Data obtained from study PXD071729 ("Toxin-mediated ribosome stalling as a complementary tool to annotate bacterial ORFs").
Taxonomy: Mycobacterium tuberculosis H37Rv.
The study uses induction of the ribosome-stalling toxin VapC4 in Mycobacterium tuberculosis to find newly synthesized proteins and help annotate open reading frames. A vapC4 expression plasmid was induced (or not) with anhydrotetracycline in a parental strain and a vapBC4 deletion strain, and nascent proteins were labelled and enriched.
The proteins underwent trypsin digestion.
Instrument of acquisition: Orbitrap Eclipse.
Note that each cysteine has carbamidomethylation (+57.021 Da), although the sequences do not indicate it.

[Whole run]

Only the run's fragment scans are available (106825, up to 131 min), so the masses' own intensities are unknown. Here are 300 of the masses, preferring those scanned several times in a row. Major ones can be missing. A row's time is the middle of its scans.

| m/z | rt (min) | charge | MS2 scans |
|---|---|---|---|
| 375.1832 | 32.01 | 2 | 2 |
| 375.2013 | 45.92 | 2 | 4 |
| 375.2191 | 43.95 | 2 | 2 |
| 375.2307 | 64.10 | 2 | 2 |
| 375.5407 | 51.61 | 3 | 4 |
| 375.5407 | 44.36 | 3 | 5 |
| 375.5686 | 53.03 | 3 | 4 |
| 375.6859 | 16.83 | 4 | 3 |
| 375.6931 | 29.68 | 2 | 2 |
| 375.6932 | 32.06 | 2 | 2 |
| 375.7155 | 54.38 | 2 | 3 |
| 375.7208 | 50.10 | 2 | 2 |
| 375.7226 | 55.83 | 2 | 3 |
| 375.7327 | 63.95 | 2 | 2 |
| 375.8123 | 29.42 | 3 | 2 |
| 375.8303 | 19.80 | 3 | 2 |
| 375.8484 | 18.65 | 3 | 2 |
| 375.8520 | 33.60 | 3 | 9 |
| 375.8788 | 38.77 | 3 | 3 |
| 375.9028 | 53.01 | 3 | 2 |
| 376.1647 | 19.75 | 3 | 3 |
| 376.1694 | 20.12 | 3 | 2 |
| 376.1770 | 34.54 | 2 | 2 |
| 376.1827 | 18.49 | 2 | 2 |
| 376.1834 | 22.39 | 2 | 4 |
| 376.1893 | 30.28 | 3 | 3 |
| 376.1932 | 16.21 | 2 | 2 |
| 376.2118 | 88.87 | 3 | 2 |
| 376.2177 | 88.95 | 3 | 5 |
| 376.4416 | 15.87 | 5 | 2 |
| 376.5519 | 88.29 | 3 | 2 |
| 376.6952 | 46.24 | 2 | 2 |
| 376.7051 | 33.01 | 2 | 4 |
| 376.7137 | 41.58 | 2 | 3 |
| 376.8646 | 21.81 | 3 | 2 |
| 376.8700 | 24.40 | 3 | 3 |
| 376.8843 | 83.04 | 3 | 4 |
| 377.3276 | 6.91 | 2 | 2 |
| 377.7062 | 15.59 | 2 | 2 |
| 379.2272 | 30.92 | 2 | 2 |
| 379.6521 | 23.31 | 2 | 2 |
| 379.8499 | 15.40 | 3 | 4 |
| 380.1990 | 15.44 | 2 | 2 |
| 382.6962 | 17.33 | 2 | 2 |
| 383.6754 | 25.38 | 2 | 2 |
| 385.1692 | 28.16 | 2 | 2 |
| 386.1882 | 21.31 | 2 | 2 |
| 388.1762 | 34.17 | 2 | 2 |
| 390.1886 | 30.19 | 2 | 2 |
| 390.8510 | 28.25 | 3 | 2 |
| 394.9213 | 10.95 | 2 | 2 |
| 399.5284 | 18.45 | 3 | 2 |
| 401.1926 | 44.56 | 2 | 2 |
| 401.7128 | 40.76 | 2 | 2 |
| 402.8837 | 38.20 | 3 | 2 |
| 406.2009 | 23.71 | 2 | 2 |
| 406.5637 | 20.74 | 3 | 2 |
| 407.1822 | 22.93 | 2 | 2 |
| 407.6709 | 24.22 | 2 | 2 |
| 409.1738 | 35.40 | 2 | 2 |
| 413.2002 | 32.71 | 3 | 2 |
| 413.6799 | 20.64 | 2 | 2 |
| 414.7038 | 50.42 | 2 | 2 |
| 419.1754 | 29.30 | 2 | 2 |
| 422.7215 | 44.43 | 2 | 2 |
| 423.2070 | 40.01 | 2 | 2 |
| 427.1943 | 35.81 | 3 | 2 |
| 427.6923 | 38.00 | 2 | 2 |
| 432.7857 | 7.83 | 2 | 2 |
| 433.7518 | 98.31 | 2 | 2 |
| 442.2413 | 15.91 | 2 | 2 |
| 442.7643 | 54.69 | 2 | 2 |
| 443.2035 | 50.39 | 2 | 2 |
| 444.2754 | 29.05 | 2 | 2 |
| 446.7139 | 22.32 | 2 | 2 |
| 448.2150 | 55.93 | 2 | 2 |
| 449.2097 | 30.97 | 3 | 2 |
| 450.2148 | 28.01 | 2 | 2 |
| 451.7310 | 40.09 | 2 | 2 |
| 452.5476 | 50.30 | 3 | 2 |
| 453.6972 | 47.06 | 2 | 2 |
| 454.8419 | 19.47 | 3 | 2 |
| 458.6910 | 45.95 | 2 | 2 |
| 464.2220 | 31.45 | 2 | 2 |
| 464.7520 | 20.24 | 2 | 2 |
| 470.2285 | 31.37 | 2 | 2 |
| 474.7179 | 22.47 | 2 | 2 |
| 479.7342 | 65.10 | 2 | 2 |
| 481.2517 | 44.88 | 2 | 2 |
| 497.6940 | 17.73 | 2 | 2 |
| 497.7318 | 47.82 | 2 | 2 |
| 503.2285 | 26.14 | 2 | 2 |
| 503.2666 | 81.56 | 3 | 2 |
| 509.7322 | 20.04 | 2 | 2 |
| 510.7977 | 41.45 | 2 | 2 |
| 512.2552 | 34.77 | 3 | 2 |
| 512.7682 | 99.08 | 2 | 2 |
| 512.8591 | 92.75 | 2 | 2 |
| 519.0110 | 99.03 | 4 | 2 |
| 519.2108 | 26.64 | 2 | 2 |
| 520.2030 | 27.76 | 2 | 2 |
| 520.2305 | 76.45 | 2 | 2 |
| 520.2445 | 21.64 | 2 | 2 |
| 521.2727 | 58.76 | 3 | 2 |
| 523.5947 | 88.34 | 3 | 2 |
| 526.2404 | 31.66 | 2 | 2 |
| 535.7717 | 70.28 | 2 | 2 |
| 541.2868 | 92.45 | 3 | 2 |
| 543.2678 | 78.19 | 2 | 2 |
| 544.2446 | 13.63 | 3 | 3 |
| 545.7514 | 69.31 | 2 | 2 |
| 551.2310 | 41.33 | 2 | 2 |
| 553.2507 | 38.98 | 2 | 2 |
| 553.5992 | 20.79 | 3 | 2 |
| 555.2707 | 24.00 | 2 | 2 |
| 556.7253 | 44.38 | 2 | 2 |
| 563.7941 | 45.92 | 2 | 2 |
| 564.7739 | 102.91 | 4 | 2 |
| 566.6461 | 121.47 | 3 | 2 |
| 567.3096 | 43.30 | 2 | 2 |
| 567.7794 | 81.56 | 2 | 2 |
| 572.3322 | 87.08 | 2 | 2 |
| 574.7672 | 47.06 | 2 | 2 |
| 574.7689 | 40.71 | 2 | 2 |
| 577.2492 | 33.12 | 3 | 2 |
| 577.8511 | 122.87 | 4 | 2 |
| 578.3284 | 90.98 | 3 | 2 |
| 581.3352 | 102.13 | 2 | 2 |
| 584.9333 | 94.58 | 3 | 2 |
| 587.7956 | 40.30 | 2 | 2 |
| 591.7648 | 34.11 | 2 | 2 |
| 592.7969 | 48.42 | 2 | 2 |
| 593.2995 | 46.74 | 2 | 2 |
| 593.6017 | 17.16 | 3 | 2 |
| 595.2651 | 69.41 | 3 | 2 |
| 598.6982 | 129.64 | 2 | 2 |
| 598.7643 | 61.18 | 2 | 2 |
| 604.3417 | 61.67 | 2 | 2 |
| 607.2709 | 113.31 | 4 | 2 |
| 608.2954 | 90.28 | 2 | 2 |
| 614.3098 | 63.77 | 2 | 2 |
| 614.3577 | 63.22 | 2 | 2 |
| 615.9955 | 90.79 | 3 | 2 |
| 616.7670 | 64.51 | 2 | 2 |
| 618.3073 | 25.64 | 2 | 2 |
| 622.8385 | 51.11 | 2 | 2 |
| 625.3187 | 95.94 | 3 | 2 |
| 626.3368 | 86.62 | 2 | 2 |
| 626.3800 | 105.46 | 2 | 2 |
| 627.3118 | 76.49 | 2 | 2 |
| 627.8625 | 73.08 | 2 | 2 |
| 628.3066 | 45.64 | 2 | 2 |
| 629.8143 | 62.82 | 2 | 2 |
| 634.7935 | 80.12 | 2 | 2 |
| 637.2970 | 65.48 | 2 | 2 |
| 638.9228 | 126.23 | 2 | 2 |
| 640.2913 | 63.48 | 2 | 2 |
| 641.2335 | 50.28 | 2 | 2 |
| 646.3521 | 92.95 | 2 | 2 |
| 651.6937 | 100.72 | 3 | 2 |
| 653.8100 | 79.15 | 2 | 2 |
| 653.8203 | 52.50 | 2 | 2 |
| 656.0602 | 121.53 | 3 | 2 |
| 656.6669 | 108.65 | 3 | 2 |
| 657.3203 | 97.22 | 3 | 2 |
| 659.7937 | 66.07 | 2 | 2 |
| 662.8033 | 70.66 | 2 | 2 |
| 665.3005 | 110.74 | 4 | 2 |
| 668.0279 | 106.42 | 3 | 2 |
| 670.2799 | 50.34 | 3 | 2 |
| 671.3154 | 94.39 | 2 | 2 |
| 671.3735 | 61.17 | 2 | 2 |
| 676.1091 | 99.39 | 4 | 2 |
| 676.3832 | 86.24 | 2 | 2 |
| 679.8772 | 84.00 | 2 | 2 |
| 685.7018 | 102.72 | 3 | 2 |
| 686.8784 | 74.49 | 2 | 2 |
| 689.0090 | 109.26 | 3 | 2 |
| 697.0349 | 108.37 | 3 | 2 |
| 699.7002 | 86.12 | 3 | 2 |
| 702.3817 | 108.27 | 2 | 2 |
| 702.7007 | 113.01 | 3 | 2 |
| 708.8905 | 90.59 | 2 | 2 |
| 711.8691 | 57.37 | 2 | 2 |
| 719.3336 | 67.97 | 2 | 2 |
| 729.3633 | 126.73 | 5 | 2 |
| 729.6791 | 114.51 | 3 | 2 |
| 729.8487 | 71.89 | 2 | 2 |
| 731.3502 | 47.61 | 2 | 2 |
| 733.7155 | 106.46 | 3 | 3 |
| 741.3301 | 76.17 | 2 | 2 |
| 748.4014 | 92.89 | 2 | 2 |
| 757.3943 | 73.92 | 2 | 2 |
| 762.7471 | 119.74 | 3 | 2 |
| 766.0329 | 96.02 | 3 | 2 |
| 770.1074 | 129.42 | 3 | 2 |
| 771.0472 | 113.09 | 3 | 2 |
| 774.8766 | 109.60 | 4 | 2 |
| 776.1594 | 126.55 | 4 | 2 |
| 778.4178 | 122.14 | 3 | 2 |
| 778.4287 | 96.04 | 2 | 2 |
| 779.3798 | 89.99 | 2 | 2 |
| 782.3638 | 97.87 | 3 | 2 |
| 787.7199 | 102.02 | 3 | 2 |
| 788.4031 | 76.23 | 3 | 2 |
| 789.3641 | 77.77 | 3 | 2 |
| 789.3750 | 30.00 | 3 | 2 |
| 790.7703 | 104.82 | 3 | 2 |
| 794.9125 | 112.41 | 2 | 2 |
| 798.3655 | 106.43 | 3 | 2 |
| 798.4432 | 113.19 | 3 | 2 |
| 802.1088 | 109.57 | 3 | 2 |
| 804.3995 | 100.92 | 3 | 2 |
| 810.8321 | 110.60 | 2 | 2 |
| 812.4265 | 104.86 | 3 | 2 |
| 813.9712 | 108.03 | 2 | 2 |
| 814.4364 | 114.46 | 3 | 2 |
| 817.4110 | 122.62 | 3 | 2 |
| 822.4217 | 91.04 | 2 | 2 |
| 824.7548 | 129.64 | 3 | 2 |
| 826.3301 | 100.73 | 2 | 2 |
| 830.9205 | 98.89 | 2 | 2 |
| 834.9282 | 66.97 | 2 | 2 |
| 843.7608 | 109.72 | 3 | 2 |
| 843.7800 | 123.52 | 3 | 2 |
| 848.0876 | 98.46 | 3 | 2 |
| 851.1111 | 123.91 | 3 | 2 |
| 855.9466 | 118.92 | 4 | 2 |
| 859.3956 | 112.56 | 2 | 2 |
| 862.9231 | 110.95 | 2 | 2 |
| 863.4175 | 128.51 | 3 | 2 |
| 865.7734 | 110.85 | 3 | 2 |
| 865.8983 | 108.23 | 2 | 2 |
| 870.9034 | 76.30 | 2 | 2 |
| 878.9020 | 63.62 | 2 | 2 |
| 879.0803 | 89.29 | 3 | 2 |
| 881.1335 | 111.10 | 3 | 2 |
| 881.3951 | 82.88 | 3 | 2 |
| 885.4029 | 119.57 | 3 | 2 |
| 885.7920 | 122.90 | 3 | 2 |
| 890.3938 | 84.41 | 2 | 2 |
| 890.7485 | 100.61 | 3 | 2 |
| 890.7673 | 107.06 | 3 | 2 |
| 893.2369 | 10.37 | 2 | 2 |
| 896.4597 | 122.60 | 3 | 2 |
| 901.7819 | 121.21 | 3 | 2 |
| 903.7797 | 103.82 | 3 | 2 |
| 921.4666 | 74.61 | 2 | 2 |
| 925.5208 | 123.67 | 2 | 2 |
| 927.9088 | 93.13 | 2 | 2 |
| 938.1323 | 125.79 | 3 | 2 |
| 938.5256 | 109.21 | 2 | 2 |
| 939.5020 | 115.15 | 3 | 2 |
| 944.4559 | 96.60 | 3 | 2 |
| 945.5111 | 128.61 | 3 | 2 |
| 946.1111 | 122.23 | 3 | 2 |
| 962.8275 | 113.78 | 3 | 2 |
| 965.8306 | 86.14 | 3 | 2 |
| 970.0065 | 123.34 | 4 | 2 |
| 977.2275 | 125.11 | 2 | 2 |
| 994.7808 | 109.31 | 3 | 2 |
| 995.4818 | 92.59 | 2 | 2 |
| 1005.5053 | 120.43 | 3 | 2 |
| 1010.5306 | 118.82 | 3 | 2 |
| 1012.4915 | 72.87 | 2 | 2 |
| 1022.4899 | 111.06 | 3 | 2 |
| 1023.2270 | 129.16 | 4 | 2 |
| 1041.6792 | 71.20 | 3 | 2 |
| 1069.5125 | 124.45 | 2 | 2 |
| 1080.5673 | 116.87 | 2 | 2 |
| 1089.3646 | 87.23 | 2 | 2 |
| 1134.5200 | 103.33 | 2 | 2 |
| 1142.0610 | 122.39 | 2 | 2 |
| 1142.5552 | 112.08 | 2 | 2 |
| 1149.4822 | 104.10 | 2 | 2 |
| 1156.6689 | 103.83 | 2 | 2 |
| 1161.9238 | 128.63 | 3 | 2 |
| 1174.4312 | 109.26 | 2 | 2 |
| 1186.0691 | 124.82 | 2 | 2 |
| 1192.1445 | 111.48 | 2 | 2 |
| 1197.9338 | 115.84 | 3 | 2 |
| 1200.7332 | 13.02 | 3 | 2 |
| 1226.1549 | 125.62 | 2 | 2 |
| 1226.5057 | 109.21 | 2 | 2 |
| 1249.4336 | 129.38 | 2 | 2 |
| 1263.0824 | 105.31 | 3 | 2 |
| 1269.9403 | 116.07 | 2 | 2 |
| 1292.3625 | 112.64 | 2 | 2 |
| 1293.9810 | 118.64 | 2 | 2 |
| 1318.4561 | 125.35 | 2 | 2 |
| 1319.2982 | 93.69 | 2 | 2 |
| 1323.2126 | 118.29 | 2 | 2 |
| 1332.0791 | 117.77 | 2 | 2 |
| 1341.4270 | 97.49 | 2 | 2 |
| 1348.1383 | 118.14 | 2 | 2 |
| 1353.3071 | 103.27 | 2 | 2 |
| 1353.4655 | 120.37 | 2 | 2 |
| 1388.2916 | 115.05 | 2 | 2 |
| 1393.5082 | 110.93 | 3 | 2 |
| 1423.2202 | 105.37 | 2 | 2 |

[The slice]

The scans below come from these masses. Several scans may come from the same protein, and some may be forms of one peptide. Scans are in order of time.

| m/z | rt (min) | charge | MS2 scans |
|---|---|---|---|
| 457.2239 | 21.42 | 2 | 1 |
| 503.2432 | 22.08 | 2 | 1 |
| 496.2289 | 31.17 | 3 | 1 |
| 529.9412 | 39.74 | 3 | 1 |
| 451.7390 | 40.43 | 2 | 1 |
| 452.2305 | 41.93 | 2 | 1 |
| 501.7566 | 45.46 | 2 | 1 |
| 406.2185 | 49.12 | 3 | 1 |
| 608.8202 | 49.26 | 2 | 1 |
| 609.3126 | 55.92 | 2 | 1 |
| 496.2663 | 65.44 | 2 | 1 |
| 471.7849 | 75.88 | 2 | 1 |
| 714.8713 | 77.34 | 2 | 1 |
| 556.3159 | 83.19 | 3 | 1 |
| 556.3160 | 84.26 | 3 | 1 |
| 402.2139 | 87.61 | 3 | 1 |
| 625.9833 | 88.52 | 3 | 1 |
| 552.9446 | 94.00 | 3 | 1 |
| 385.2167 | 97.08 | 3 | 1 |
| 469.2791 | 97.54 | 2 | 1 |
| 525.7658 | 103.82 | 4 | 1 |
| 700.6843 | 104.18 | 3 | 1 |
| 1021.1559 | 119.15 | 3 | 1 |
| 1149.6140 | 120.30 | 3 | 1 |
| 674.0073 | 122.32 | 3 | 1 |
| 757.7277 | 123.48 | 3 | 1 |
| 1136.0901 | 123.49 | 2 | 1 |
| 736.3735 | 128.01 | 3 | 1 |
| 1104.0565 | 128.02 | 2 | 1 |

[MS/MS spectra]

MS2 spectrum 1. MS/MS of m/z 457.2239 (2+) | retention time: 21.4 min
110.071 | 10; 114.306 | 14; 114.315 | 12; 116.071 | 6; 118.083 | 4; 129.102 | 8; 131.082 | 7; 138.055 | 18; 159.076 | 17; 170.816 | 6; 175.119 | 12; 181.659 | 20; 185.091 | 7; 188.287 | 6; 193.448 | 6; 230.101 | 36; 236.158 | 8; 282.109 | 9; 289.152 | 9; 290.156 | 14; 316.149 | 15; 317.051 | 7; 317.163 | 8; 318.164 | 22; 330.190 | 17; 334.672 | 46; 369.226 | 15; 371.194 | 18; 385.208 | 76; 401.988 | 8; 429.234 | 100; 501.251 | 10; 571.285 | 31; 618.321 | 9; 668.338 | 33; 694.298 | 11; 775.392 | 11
Fragment ions:
* 131.082 = a2
* 159.076 = b2
* 175.119 = y1
* 334.672 = y6²⁺
* 369.226 = y3
* 571.285 = y5
* 668.338 = y6
First choice: TGSPDSPPR
Confidence in the match: 99%
Runners-up: none close
From: 2-succinyl-5-enolpyruvyl-6-hydroxy-3-cyclohexene-1-carboxylate synthase (menD, P9WK11)

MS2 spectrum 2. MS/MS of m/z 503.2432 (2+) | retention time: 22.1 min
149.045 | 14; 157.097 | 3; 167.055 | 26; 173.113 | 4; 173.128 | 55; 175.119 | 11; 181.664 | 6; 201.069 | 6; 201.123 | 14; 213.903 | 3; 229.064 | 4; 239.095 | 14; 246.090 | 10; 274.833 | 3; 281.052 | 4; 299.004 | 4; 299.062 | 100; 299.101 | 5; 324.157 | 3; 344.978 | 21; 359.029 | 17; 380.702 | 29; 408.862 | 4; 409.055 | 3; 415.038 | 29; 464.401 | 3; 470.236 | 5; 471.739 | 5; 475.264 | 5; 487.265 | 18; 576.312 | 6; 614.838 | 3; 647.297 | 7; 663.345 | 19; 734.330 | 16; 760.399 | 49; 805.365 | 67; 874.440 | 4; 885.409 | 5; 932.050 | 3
Fragment ions:
* 175.119 = y1
* 229.064 = b2-NH3
* 246.090 = b2
* 380.702 = y7²⁺
* 475.264 = y4
* 576.312 = y5
* 663.345 = y6
* 760.399 = y7
* 874.440 = y8
First choice: MNPSTTQAR
Confidence in the match: 95%
Runners-up: none close
From: 2-succinyl-5-enolpyruvyl-6-hydroxy-3-cyclohexene-1-carboxylate synthase (menD, P9WK11)

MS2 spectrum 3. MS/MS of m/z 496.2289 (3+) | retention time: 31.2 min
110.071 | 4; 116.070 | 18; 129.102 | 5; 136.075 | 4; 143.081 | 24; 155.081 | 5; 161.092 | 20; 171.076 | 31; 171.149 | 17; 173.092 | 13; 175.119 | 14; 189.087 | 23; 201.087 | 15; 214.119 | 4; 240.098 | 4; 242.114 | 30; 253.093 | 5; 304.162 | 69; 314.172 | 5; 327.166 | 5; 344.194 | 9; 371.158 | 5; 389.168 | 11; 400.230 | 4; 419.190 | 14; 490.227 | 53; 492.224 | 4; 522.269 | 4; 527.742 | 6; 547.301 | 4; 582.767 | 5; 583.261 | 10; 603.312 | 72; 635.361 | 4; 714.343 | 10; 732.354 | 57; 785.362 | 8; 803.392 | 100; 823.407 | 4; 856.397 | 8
Fragment ions:
* 110.071 = H immonium
* 143.081 = b2
* 175.119 = y1
* 304.162 = y2
* 490.227 = precursor-H2O³⁺
* 527.742 = b9²⁺
* 583.261 = b10-H2O²⁺
First choice: AAEEMTRQHEER
Confidence in the match: 50%
Runners-up: something else (50%)
From: histidine kinase (J8J21_22380, A0ABD4Q5Y2), if the peptide is right
Likely interfering peptide: STAELADER, charge 2, m/z 496.24; its peaks: b2 189.087, b4 389.168, y3 419.190, y5 603.312, y6 732.354, y7 803.392

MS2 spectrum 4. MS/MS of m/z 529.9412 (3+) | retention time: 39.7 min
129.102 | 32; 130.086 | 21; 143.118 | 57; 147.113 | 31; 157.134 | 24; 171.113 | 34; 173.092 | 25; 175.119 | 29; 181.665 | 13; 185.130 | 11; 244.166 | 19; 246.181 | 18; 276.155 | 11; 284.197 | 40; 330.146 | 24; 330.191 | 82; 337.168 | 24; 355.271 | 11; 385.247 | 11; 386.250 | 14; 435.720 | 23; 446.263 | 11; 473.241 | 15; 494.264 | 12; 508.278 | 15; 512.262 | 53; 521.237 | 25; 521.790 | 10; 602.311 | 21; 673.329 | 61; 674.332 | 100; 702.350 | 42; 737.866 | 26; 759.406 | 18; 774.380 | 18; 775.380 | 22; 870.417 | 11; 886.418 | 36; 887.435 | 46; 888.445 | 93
Fragment ions:
* 157.134 = a2
* 175.119 = y1
* 185.130 = b2
* 602.311 = y11²⁺
* 702.350 = y13²⁺
* 737.866 = y14²⁺
* 886.418 = b9
First choice: LAAESTPDTNGISRR
Confidence in the match: 90%
Runners-up: none close
From: ESX-3 secretion system protein EccA3 (eccA3, P9WPI3)

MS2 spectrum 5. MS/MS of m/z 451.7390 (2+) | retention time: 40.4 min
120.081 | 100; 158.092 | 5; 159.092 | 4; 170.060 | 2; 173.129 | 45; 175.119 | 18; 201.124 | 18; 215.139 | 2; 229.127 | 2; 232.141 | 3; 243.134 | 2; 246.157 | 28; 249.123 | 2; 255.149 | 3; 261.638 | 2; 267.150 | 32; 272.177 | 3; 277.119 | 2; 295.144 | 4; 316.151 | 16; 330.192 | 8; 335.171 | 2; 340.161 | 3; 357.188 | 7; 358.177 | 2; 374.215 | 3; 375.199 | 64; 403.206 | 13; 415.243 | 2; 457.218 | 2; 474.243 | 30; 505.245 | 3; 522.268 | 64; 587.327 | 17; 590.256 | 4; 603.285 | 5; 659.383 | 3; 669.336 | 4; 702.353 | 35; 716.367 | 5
Fragment ions:
* 158.092 = y1-NH3
* 173.129 = a2
* 175.119 = y1
* 201.124 = b2
* 232.141 = y2
* 316.151 = b3
* 403.206 = y4
* 457.218 = y5-NH3
* 474.243 = y5
* 587.327 = y6
* 702.353 = y7
First choice: SLDIAGNGR
Confidence in the match: 99%
Runners-up: none close
From: ESX-3 secretion system protein EccA3 (eccA3, P9WPI3)

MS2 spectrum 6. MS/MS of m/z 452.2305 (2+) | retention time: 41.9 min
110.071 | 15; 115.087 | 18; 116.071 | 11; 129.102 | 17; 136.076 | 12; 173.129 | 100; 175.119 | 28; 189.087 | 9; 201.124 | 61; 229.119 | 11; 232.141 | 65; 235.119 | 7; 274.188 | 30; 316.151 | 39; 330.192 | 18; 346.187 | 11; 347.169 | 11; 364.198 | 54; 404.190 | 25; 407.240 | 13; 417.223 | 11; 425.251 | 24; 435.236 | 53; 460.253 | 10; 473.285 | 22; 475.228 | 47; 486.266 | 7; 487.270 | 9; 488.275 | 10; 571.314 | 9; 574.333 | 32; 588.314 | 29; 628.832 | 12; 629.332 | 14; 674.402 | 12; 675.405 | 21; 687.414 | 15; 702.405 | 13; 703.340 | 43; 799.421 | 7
Against scan 5, the neutral mass is about 0.98 Da heavier. The peaks in common include that scan's b2, b3, y1 and y2. Moved by the same mass: scan 5's y4 to 404.190, y5 to 475.228, y6 to 588.314, y7 to 703.340.
Fragment ions:
* 173.129 = a2
* 175.119 = y1
* 201.124 = b2
* 229.119 = internal LD
* 232.141 = y2
* 316.151 = b3
* 347.169 = y3
* 404.190 = y4
* 475.228 = y5
* 588.314 = y6
* 703.340 = y7
First choice: SLDIAGN[Deamidated]GR
Confidence in the match: 99%
Runners-up: none close
From: ESX-3 secretion system protein EccA3 (eccA3, P9WPI3)

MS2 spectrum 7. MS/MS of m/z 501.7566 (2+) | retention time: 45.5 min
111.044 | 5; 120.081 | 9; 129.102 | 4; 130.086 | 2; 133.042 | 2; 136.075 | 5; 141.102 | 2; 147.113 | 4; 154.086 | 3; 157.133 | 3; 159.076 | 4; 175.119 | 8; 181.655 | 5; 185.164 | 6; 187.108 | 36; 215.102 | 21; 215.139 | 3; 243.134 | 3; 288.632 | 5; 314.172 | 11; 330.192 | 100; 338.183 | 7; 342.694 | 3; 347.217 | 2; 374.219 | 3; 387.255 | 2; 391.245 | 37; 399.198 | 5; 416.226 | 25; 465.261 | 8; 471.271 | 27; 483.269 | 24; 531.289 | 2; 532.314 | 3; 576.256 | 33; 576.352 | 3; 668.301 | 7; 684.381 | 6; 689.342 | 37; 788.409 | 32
Fragment ions:
* 133.042 = C(cam) immonium
* 175.119 = y1
* 187.108 = a2
* 215.102 = b2
* 288.632 = y5²⁺
* 314.172 = b3
* 399.198 = y4-NH3
* 416.226 = y4
* 576.256 = y5
* 689.342 = y6
* 788.409 = y7
First choice: DVVLCPGSR
Confidence in the match: 99%
Runners-up: none close
From: 2-succinyl-5-enolpyruvyl-6-hydroxy-3-cyclohexene-1-carboxylate synthase (menD, P9WK11)

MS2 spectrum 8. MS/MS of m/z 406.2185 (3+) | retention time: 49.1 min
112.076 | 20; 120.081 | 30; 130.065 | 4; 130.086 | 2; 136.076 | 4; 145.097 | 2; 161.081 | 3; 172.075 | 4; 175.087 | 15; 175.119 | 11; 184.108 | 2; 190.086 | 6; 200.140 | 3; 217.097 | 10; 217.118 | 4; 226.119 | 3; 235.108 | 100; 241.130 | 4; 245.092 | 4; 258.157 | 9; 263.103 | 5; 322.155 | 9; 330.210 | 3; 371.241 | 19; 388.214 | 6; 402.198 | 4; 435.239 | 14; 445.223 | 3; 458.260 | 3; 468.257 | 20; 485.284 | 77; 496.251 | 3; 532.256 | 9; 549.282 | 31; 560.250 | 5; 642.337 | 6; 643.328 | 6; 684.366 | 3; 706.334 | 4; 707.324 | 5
Fragment ions:
* 130.086 = y1-NH3
* 136.076 = Y immonium
* 684.366 = y6
First choice: NGVYVTGLEHK
Confidence in the match: 60%
Runners-up: something else (40%)
From: Broad-specificity linear acyl-CoA dehydrogenase FadE5 (fadE15, O53158), if the peptide is right

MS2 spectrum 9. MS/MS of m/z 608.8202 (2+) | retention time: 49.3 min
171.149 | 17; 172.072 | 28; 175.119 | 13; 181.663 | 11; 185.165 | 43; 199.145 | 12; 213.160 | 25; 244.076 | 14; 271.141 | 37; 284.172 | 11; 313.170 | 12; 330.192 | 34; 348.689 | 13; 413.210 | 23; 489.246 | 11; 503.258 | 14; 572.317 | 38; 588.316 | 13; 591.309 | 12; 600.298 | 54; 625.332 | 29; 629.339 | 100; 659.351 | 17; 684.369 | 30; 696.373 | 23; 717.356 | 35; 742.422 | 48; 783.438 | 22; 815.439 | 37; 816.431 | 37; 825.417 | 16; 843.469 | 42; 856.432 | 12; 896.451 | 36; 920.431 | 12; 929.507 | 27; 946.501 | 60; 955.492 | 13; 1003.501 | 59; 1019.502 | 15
Fragment ions:
* 172.072 = b2
* 271.141 = b3
* 284.172 = y2
* 413.210 = y3
* 684.369 = y6
* 783.438 = y7
* 946.501 = y8
First choice: NGVYVTGLEHK
Confidence in the match: 99%
Runners-up: none close
From: Broad-specificity linear acyl-CoA dehydrogenase FadE5 (fadE15, O53158)
Likely interfering peptide: IVCTLGPATQR, charge 2, m/z 608.33; its peaks: y1 175.119, b2 213.160, y5 572.317, y6 629.339, y7 742.422, y8 843.469, y9 1003.501

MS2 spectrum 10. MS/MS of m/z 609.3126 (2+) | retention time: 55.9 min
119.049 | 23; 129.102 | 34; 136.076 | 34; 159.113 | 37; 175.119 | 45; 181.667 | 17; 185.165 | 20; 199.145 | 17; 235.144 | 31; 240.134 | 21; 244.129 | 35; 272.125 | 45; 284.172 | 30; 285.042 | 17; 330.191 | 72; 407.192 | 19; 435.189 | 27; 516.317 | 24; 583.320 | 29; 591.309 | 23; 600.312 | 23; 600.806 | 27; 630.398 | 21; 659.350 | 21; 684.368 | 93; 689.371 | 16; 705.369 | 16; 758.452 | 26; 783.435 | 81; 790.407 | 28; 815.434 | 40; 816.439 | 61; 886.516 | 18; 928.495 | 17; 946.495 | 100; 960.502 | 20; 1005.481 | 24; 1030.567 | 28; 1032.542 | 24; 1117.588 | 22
Against scan 9, this peptide measures about 0.98 Da heavier. Shared peaks include scan 9's y2, y6, y7 and y8. Shifted by that mass: scan 9's b3 to 272.125.
Fragment ions:
* 129.102 = y1-H2O
* 136.076 = Y immonium
* 244.129 = a3
* 272.125 = b3
* 284.172 = y2
* 407.192 = a4
* 435.189 = b4
* 583.320 = y5
* 600.312 = precursor-H2O²⁺
* 684.368 = y6
* 783.435 = y7
* 928.495 = y8-H2O
* 946.495 = y8
First choice: N[Deamidated]GVYVTGLEHK
Confidence in the match: 95%
Runners-up: none close
From: Broad-specificity linear acyl-CoA dehydrogenase FadE5 (fadE15, O53158)

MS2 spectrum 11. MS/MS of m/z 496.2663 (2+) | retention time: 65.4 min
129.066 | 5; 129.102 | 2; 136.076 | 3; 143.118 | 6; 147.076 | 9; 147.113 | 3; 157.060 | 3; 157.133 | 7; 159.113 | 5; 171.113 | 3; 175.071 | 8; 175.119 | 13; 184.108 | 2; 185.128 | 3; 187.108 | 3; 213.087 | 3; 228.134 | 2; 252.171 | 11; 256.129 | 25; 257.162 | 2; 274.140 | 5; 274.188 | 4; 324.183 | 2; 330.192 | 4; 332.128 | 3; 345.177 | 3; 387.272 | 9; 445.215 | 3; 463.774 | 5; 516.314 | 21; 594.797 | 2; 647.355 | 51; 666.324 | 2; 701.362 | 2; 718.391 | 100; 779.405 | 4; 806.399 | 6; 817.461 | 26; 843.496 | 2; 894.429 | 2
Fragment ions:
* 143.118 = internal VA-CO
* 147.076 = a2
* 157.060 = b2-H2O
* 159.113 = internal SV-CO
* 171.113 = internal VA
* 175.071 = b2
* 175.119 = y1
* 187.108 = internal SV
* 256.129 = b3-H2O
* 257.162 = y2-NH3
* 274.140 = b3
* 274.188 = y2
* 324.183 = y5²⁺
* 332.128 = internal AME
* 345.177 = b4
* 387.272 = y3
* 445.215 = internal AMEL
* 516.314 = y4
* 647.355 = y5
* 701.362 = y6-NH3
* 718.391 = y6
* 817.461 = y7
First choice: SSVAMELVR
Confidence in the match: 99%
Runners-up: none close
From: ESX-3 secretion system protein EccA3 (eccA3, P9WPI3)

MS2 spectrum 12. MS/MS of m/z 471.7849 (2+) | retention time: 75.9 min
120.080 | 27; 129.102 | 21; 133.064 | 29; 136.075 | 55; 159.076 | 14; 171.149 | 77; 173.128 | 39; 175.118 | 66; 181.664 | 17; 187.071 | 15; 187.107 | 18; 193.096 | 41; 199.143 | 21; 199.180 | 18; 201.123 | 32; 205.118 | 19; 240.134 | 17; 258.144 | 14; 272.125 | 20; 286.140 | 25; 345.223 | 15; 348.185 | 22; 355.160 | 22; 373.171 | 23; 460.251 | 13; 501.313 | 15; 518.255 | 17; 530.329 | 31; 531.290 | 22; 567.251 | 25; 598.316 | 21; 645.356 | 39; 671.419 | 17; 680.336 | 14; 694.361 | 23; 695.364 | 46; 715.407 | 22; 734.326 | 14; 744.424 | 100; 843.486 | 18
Fragment ions:
* 171.149 = a2
* 175.118 = y1
* 199.143 = b2
* 530.329 = y4
* 645.356 = y5
* 744.424 = y6
* 843.486 = y7
First choice: VVVDELIR
Confidence in the match: 99%
Runners-up: none close
From: 2-succinyl-5-enolpyruvyl-6-hydroxy-3-cyclohexene-1-carboxylate synthase (menD, P9WK11)

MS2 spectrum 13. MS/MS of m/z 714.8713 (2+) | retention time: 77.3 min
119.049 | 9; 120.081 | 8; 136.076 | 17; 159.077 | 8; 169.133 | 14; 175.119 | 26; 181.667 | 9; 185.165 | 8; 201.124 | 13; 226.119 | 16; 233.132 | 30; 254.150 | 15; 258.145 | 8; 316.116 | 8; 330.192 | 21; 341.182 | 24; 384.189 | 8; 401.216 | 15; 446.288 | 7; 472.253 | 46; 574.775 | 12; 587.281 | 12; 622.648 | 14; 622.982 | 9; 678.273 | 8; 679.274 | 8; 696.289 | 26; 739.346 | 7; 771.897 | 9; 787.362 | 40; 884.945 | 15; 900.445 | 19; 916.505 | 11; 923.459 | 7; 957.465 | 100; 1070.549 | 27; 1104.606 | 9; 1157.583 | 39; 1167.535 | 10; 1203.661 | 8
Fragment ions:
* 159.077 = b2
* 175.119 = y1
* 201.124 = internal SI
* 254.150 = b3-H2O
* 258.145 = internal SLG
* 316.116 = internal AED
* 341.182 = b4-H2O
* 384.189 = y3-NH3
* 401.216 = y3
* 472.253 = y4
* 587.281 = y5
* 787.362 = y7
* 900.445 = y8
* 957.465 = y9
* 1070.549 = y10
* 1157.583 = y11
First choice: ASISLGLAEDAPER
Confidence in the match: 99%
Runners-up: none close
From: 2-succinyl-5-enolpyruvyl-6-hydroxy-3-cyclohexene-1-carboxylate synthase (menD, P9WK11)

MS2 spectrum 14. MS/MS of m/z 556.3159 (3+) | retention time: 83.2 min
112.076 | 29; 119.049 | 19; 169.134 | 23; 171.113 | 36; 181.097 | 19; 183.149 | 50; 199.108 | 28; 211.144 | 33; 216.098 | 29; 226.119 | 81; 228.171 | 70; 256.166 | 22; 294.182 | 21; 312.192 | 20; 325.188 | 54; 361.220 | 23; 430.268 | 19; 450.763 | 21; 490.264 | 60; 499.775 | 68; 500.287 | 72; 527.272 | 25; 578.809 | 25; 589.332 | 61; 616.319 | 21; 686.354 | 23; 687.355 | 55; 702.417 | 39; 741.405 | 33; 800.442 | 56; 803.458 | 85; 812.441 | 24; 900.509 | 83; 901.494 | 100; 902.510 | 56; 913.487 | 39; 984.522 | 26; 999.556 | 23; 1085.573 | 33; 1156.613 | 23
Fragment ions:
* 589.332 = b10-H2O²⁺
First choice: HHARKRPPQSTVPR
Confidence in the match: 30%
Runners-up: QVLGLAQGYLE[Dehydrated]PLQR (10%); something else (60%)
The fragments do not clearly separate these candidates.

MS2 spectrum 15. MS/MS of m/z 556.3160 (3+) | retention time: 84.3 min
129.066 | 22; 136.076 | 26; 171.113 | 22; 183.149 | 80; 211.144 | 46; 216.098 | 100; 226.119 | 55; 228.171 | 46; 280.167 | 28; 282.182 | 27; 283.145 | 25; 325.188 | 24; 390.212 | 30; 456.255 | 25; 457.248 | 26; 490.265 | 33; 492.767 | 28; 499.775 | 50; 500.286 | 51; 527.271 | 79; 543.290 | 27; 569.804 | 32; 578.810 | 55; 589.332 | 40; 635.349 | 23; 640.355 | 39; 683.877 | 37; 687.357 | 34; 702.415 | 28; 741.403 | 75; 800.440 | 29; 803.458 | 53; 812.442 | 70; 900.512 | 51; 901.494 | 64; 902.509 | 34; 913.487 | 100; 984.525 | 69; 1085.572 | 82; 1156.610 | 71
Fragment ions: no ion series assigned
First choice: no peptide assigned

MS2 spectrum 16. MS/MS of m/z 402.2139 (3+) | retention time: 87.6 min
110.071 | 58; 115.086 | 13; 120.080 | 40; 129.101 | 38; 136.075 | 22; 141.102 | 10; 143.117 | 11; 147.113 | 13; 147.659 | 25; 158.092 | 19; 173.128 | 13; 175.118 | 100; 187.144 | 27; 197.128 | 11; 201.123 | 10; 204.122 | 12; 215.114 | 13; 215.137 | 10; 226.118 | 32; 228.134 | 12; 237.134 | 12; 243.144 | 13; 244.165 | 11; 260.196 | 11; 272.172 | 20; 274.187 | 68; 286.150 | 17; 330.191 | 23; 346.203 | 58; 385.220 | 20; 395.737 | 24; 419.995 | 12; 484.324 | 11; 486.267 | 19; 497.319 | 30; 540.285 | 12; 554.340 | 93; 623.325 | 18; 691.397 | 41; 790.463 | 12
Fragment ions:
* 110.071 = H immonium
* 158.092 = y1-NH3
* 173.128 = a2
* 175.118 = y1
* 201.123 = b2
* 274.187 = y2
* 486.267 = y4
* 623.325 = y5
First choice: VTIMHHPDVR
Confidence in the match: 99%
Runners-up: none close
From: Broad-specificity linear acyl-CoA dehydrogenase FadE5 (fadE15, O53158)

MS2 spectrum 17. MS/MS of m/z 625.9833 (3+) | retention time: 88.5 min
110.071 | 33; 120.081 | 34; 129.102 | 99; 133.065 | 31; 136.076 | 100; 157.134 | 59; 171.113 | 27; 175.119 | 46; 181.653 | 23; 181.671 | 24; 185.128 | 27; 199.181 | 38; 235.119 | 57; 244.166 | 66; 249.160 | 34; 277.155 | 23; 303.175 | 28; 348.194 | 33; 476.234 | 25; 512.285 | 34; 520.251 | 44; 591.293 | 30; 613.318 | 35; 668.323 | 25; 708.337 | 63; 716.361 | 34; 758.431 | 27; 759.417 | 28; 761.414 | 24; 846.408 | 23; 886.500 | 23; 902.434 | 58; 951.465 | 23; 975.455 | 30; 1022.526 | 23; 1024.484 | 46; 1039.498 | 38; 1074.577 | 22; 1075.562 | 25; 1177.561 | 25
Fragment ions:
* 110.071 = H immonium
* 136.076 = Y immonium
* 157.134 = a2
* 175.119 = y1
* 185.128 = b2
* 303.175 = y2
* 348.194 = b3
* 520.251 = y9²⁺
* 591.293 = y11²⁺
* 708.337 = y13²⁺
* 846.408 = y15²⁺
* 902.434 = y8
* 1039.498 = y9
First choice: ALYLYAAAHQDDAVAQR
Confidence in the match: 99%
Runners-up: none close
From: Broad-specificity linear acyl-CoA dehydrogenase FadE5 (fadE15, O53158)

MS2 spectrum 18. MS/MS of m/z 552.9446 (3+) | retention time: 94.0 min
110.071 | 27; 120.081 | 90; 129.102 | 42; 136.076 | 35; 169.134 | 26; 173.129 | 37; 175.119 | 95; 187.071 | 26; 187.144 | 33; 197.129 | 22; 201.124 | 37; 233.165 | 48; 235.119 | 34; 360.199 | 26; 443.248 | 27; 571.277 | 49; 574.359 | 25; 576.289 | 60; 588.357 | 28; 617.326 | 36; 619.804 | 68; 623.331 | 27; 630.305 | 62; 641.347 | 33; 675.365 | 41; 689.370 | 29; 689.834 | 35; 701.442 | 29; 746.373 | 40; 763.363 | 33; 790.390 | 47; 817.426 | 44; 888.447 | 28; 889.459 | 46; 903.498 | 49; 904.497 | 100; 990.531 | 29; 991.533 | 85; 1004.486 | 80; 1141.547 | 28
Fragment ions:
* 110.071 = H immonium
* 120.081 = F immonium
* 175.119 = y1
* 233.165 = a2
* 235.119 = internal PH
* 571.277 = y10²⁺
* 576.289 = y5
* 619.804 = y11²⁺
* 675.365 = y6
* 689.834 = y13-H2O²⁺
* 763.363 = y14-H2O²⁺
* 790.390 = y7
* 889.459 = y8
* 1004.486 = y9
* 1141.547 = y10
First choice: IFGTPHDVDVGALCR
Confidence in the match: 99%
Runners-up: none close
From: 2-succinyl-5-enolpyruvyl-6-hydroxy-3-cyclohexene-1-carboxylate synthase (menD, P9WK11)

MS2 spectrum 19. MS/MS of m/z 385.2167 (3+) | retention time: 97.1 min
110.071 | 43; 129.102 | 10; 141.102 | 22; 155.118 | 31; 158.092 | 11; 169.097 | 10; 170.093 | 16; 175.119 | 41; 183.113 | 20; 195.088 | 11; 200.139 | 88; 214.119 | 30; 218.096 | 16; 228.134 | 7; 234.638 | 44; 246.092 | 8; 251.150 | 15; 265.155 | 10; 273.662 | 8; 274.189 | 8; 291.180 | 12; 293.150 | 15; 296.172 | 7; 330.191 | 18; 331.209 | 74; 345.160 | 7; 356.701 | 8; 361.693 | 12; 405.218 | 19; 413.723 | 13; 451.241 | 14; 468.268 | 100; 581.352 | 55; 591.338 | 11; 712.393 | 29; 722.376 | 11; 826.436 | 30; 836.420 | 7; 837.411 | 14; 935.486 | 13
Fragment ions:
* 110.071 = H immonium
* 158.092 = y1-NH3
* 175.119 = y1
* 195.088 = internal HG
* 200.139 = a2
* 214.119 = internal VN
* 218.096 = internal NM-CO
* 228.134 = b2
* 234.638 = y4²⁺
* 246.092 = internal NM
* 251.150 = internal LH
* 274.189 = y2
* 291.180 = y5²⁺
* 331.209 = y3
* 345.160 = internal VNM
* 356.701 = y6²⁺
* 413.723 = y7²⁺
* 451.241 = y4-NH3
* 468.268 = y4
* 581.352 = y5
* 712.393 = y6
* 826.436 = y7
First choice: NIVNMLHGVR with an M+1 precursor
Confidence in the match: 90%
Runners-up: none close
From: ESAT-6-like protein EsxK (esxK, P9WNJ7) (or a close relative)

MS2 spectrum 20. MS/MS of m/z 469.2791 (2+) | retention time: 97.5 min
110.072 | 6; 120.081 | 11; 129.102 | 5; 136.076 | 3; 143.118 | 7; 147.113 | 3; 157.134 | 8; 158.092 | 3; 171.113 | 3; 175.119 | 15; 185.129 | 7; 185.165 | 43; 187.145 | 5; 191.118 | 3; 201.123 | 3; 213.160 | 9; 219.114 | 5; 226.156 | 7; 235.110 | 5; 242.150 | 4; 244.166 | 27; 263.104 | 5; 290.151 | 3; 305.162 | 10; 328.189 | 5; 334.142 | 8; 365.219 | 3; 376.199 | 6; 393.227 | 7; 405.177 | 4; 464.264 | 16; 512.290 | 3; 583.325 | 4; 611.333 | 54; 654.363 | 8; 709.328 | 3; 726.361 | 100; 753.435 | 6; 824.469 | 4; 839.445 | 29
Fragment ions:
* 120.081 = F immonium
* 129.102 = y1-H2O
* 147.113 = y1
* 157.134 = a2
* 185.129 = b2
* 201.123 = y2-NH3
* 365.219 = y3
* 512.290 = y4
* 583.325 = y5
* 654.363 = y6
* 753.435 = y7
* 824.469 = y8
First choice: IAVAAFFAK
Confidence in the match: 90%
Runners-up: none close
From: Broad-specificity linear acyl-CoA dehydrogenase FadE5 (fadE15, O53158)
Likely interfering peptide: VLDFAAFR, charge 2, m/z 469.76; its peaks: y1 175.119, b2 213.160, b3 328.189, y3 393.227, y4 464.264, y5 611.333, y6 726.361, y7 839.445

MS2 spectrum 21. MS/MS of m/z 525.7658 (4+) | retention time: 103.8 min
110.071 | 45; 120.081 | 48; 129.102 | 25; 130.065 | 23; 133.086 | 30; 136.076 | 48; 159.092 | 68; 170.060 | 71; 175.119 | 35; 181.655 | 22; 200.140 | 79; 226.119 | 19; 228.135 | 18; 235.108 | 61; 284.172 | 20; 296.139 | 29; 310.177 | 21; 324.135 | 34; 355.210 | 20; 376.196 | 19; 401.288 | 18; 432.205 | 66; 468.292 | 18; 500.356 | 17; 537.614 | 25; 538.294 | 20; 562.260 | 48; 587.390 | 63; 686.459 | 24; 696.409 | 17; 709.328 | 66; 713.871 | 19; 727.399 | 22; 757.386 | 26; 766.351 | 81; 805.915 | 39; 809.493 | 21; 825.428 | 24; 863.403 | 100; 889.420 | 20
Fragment ions:
* 110.071 = H immonium
* 120.081 = F immonium
* 129.102 = y1-H2O
* 136.076 = Y immonium
* 200.140 = a2
* 228.135 = b2
* 284.172 = y2
* 355.210 = y3
* 468.292 = y4
* 537.614 = y14³⁺
* 538.294 = y9²⁺
* 696.409 = y6
* 713.871 = y12²⁺
* 757.386 = y13²⁺
* 805.915 = y14²⁺
* 809.493 = y7
First choice: NIDFPSYTSHELVEIAHK
Confidence in the match: 99%
Runners-up: none close
From: ESX-3 secretion system protein EccA3 (eccA3, P9WPI3)

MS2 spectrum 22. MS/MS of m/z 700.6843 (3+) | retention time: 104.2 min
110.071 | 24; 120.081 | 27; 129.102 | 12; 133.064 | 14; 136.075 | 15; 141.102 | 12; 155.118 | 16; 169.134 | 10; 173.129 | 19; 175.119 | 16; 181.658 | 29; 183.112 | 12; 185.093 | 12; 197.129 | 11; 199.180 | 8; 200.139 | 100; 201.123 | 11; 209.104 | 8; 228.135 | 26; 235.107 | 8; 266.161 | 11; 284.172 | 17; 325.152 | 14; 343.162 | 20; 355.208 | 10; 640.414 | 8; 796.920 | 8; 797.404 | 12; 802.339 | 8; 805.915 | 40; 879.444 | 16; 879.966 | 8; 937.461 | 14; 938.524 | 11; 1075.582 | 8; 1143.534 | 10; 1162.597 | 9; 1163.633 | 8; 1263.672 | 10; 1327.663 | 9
The same neutral mass as scan 21, at another charge and at about the same time. Shared peaks include scan 21's b2, y2, y3 and y14²⁺.
Fragment ions:
* 110.071 = H immonium
* 120.081 = F immonium
* 129.102 = y1-H2O
* 136.075 = Y immonium
* 185.093 = internal PS
* 200.139 = a2
* 209.104 = internal AH
* 228.135 = b2
* 266.161 = y2-H2O
* 284.172 = y2
* 325.152 = b3-H2O
* 343.162 = b3
* 355.208 = y3
* 796.920 = y14-H2O²⁺
* 797.404 = y14-NH3²⁺
* 805.915 = y14²⁺
* 879.444 = y15²⁺
* 938.524 = y8
* 1075.582 = y9
* 1263.672 = y11
First choice: NIDFPSYTSHELVEIAHK
Confidence in the match: 90%
Runners-up: none close
From: ESX-3 secretion system protein EccA3 (eccA3, P9WPI3)

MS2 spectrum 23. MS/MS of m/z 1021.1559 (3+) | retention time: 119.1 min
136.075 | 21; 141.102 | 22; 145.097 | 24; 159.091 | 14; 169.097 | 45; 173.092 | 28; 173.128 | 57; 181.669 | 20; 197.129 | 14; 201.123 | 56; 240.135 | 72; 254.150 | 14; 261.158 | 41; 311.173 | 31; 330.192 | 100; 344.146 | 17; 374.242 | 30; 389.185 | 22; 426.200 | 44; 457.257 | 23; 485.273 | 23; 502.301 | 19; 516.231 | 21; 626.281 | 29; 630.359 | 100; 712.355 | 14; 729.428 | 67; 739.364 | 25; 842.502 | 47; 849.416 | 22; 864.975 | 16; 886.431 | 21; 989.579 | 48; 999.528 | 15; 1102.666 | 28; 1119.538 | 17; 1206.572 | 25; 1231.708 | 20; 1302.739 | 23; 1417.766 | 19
Fragment ions:
* 136.075 = Y immonium
* 145.097 = a2
* 173.092 = b2
* 516.231 = b5
* 712.355 = y6
* 849.416 = y7
* 886.431 = y16²⁺
* 1119.538 = y10
* 1206.572 = y11
First choice: TALDDITAM[Oxidation]TGALTGYLMSAAQHSSDIYK
Confidence in the match: 70%
Runners-up: TALDDITAMTGALTGYLM[Oxidation]SAAQHSSDIYK (20%)
The doubt is over which residue is modified.
From: Broad-specificity linear acyl-CoA dehydrogenase FadE5 (fadE15, O53158)

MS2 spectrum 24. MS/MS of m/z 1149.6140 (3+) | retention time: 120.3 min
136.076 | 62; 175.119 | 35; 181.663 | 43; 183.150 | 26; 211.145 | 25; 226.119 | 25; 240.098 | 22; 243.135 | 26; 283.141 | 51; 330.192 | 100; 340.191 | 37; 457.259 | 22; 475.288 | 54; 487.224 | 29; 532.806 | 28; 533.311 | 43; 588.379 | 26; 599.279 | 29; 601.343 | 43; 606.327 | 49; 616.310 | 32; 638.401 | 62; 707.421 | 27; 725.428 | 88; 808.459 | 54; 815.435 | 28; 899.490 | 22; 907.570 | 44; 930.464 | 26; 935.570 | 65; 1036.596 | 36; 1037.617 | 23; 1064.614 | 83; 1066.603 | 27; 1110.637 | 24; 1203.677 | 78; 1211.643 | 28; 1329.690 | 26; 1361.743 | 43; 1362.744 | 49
Fragment ions:
* 136.076 = Y immonium
* 183.150 = internal PI-CO
* 211.145 = internal PI
* 243.135 = internal IE
* 283.141 = internal PAN
* 475.288 = y5
* 487.224 = internal PIEM[Oxidation]
* 532.806 = b10²⁺
* 588.379 = y6
* 606.327 = b11²⁺
* 616.310 = internal PANLGY
* 638.401 = b6
* 707.421 = b7-H2O
* 725.428 = b7
* 808.459 = y8
* 907.570 = a9
* 930.464 = b17²⁺
* 935.570 = b9
* 1064.614 = b10
* 1203.677 = y12
* 1211.643 = b11
* 1361.743 = y14
* 1362.744 = y14 iso1
First choice: RPALTVSPIEM[Oxidation]LEADGYLLGTPANLGYISGALK
Confidence in the match: 90%
Runners-up: none close
From: Flavodoxin (Rv2771c, O33313)

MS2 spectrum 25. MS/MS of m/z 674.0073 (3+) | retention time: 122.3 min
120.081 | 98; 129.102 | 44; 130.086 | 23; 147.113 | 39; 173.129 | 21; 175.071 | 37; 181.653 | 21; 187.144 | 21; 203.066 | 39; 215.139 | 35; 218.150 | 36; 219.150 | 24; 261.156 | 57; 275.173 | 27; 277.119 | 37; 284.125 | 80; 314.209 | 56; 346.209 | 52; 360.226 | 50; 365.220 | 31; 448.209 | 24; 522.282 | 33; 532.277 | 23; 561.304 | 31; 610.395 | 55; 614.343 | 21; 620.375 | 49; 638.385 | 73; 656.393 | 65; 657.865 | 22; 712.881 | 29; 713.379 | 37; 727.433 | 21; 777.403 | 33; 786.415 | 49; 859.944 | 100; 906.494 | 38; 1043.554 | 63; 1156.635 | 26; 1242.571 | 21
Fragment ions:
* 120.081 = F immonium
* 129.102 = y1-H2O
* 130.086 = y1-NH3
* 147.113 = y1
* 175.071 = a2
* 203.066 = b2
* 218.150 = y2
* 275.173 = y5²⁺
* 277.119 = internal FE
* 284.125 = b3-H2O
* 365.220 = y3
* 522.282 = y9²⁺
* 614.343 = y11²⁺
* 657.865 = y12²⁺
* 712.881 = y13-H2O²⁺
* 713.379 = y13-NH3²⁺
* 777.403 = y14-H2O²⁺
* 786.415 = y14²⁺
* 859.944 = y15²⁺
* 906.494 = y8
* 1043.554 = y9
* 1156.635 = y10
First choice: DSVFEQSALHDLEALFAK
Confidence in the match: 99%
Runners-up: none close
From: ESX-3 secretion system protein EccA3 (eccA3, P9WPI3)

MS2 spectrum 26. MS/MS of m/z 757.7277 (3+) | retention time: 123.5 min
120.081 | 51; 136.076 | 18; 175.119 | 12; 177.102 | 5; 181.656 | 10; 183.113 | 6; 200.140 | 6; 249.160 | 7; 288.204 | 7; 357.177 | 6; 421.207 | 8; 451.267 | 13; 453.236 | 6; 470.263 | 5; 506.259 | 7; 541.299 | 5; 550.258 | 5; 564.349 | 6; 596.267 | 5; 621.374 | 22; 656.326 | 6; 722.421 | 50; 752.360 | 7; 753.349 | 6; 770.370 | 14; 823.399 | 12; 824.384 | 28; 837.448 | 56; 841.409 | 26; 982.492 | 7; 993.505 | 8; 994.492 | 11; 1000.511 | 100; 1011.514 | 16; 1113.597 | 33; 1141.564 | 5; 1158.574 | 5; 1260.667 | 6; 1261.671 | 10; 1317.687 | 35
Fragment ions:
* 120.081 = F immonium
* 136.076 = Y immonium
* 175.119 = y1
* 200.140 = a2
* 288.204 = y2
* 357.177 = b3
* 451.267 = y3
* 453.236 = b4-NH3
* 470.263 = b4
* 541.299 = b5
* 564.349 = y4
* 621.374 = y5
* 656.326 = b6
* 722.421 = y6
* 752.360 = b7-H2O
* 753.349 = b7-NH3
* 770.370 = b7
* 823.399 = b8-H2O
* 824.384 = b8-NH3
* 837.448 = y7
* 841.409 = b8
* 982.492 = y8-H2O
* 993.505 = b10-H2O
* 994.492 = b10-NH3
* 1000.511 = y8
* 1011.514 = b10
* 1113.597 = y9
* 1141.564 = b11-NH3
* 1158.574 = b11
* 1260.667 = y10
* 1261.671 = y10 iso1
* 1317.687 = y11
First choice: QVELADNALGFLYDTGLYLR
Confidence in the match: 99%
Runners-up: none close
From: ESX-3 secretion system protein EccA3 (eccA3, P9WPI3)

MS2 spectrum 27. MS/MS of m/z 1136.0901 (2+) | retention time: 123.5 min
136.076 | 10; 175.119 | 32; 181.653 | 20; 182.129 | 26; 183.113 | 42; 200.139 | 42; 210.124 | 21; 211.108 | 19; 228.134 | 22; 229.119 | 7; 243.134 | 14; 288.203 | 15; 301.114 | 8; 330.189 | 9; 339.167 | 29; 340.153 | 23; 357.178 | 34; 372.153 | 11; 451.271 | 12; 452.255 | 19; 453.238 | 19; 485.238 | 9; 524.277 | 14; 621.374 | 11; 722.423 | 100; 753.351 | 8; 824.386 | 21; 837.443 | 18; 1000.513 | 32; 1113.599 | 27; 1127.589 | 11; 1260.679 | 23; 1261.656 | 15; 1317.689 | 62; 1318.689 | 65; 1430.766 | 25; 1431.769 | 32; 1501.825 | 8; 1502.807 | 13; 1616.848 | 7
Same neutral mass as scan 26, at another charge and at about the same time. Shared peaks include scan 26's y3, y5, y6, y7, y8, y9, y10 and y11.
Fragment ions:
* 136.076 = Y immonium
* 175.119 = y1
* 200.139 = a2
* 210.124 = b2-H2O
* 211.108 = b2-NH3
* 228.134 = b2
* 229.119 = internal VE
* 243.134 = internal EL
* 288.203 = y2
* 301.114 = internal ADN
* 339.167 = b3-H2O
* 340.153 = b3-NH3
* 357.178 = b3
* 372.153 = internal ADNA
* 451.271 = y3
* 452.255 = b4-H2O
* 453.238 = b4-NH3
* 524.277 = b5-NH3
* 621.374 = y5
* 722.423 = y6
* 753.351 = b7-NH3
* 824.386 = b8-NH3
* 837.443 = y7
* 1000.513 = y8
* 1113.599 = y9
* 1127.589 = precursor-NH3²⁺
* 1260.679 = y10
* 1317.689 = y11
* 1318.689 = y11 iso1
* 1430.766 = y12
* 1431.769 = y12 iso1
* 1501.825 = y13
First choice: QVELADNALGFLYDTGLYLR
Confidence in the match: 99%
Runners-up: none close
From: ESX-3 secretion system protein EccA3 (eccA3, P9WPI3)

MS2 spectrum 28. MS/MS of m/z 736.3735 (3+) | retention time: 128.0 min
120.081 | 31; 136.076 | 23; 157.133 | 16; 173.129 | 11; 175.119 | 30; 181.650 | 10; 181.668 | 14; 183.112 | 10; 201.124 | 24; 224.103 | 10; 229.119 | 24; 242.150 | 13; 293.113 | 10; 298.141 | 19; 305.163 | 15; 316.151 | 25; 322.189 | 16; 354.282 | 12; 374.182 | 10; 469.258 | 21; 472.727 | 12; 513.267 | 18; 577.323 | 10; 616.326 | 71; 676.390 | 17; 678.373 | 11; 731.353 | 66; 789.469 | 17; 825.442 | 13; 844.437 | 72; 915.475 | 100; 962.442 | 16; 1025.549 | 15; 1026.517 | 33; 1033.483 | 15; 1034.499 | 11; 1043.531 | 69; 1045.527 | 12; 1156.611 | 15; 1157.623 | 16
Fragment ions:
* 120.081 = F immonium
* 136.076 = Y immonium
* 175.119 = y1
* 201.124 = a2
* 229.119 = b2
* 242.150 = internal IQ
* 293.113 = internal YE
* 298.141 = b3-H2O
* 305.163 = y2-NH3
* 316.151 = b3
* 322.189 = y2
* 469.258 = y3
* 513.267 = y8-H2O²⁺
* 616.326 = y4
* 731.353 = y5
* 844.437 = y6
* 915.475 = y7
* 962.442 = b9-H2O
* 1033.483 = b10-H2O
* 1043.531 = y8
* 1156.611 = y9
* 1157.623 = y9 iso1
First choice: IDSLYEGTTAIQALDFFFR
Confidence in the match: 99%
Runners-up: none close
From: Broad-specificity linear acyl-CoA dehydrogenase FadE5 (fadE15, O53158)

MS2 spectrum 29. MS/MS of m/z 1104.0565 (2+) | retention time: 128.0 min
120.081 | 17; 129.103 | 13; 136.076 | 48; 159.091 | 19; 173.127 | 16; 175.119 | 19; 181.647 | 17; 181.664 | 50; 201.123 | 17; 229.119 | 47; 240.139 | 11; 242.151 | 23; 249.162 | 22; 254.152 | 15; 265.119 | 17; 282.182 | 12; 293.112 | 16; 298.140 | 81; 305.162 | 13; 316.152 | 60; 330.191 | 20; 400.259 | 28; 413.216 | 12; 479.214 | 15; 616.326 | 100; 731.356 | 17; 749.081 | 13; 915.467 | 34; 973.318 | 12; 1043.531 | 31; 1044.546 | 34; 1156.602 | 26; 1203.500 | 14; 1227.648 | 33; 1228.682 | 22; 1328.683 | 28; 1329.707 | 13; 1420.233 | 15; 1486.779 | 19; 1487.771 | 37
The same neutral mass as scan 28, at another charge and at about the same time. Shared peaks include that scan's b2, b3, y1, y4, y5, y7, y8 and y9.
Fragment ions:
* 120.081 = F immonium
* 136.076 = Y immonium
* 175.119 = y1
* 201.123 = a2
* 229.119 = b2
* 242.151 = internal IQ
* 265.119 = internal YE-CO
* 293.112 = internal YE
* 298.140 = b3-H2O
* 305.162 = y2-NH3
* 316.152 = b3
* 479.214 = internal DSLY
* 616.326 = y4
* 731.356 = y5
* 915.467 = y7
* 1043.531 = y8
* 1156.602 = y9
* 1227.648 = y10
* 1328.683 = y11
* 1486.779 = y13
First choice: IDSLYEGTTAIQALDFFFR
Confidence in the match: 99%
Runners-up: none close
From: Broad-specificity linear acyl-CoA dehydrogenase FadE5 (fadE15, O53158)

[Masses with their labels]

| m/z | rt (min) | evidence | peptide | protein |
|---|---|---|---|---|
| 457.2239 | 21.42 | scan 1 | TGSPDSPPR | menD |
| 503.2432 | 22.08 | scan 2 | MNPSTTQAR | menD |
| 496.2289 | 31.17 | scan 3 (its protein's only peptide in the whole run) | AAEEMTRQHEER (only a guess) | histidine kinase (A0ABD4Q5Y2), if the peptide is right (rests on one peptide) |
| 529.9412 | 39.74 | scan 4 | LAAESTPDTNGISRR | eccA3 |
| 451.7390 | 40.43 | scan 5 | SLDIAGNGR | eccA3 |
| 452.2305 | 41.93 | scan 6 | SLDIAGN[Deamidated]GR | eccA3 |
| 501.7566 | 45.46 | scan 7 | DVVLCPGSR | menD |
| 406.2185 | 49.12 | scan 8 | NGVYVTGLEHK (uncertain) | fadE15, if the peptide is right |
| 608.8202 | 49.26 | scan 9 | NGVYVTGLEHK | fadE15 |
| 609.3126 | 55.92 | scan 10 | N[Deamidated]GVYVTGLEHK | fadE15 |
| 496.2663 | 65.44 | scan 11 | SSVAMELVR | eccA3 |
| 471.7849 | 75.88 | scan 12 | VVVDELIR | menD |
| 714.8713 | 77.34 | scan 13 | ASISLGLAEDAPER | menD |
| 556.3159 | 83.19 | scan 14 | HHARKRPPQSTVPR (only a guess) | - |
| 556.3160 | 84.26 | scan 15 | unlabelled | - |
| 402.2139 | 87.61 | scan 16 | VTIMHHPDVR | fadE15 |
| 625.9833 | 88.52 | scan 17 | ALYLYAAAHQDDAVAQR | fadE15 |
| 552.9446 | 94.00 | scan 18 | IFGTPHDVDVGALCR | menD |
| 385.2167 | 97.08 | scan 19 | NIVNMLHGVR with an M+1 precursor | esxK (or a close relative) |
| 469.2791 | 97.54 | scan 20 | IAVAAFFAK | fadE15 |
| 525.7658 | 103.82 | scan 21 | NIDFPSYTSHELVEIAHK | eccA3 |
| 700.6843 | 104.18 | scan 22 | NIDFPSYTSHELVEIAHK | eccA3 |
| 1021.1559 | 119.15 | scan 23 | TALDDITAM[Oxidation]TGALTGYLMSAAQHSSDIYK (site uncertain) | fadE15 |
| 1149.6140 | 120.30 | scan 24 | RPALTVSPIEM[Oxidation]LEADGYLLGTPANLGYISGALK | Flavodoxin (O33313) |
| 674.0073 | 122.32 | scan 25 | DSVFEQSALHDLEALFAK | eccA3 |
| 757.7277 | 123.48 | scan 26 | QVELADNALGFLYDTGLYLR | eccA3 |
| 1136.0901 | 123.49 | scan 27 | QVELADNALGFLYDTGLYLR | eccA3 |
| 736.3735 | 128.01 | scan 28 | IDSLYEGTTAIQALDFFFR | fadE15 |
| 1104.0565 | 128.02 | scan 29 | IDSLYEGTTAIQALDFFFR | fadE15 |

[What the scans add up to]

- Scans 1, 2, 7, 12, 13 and 18: 6 peptides of 2-succinyl-5-enolpyruvyl-6-hydroxy-3-cyclohexene-1-carboxylate synthase (menD, P9WK11). These scans cover residues 1-17, 22-30, 132-145, 425-433 and 492-506 of its 554 residues.
- Scans 4, 5, 6, 11, 21, 22, 25, 26 and 27: 6 peptides of ESX-3 secretion system protein EccA3 (eccA3, P9WPI3). These scans cover residues 112-131, 359-367, 509-526 and 532-573 of its 631 residues.
- Scans 9, 10, 16, 17, 20, 23, 28 and 29: 6 peptides of Broad-specificity linear acyl-CoA dehydrogenase FadE5 (fadE15, O53158). These scans cover residues 248-258, 343-352, 367-383, 442-460, 497-525 and 573-581 of its 609 residues. Scan 8 may belong here too.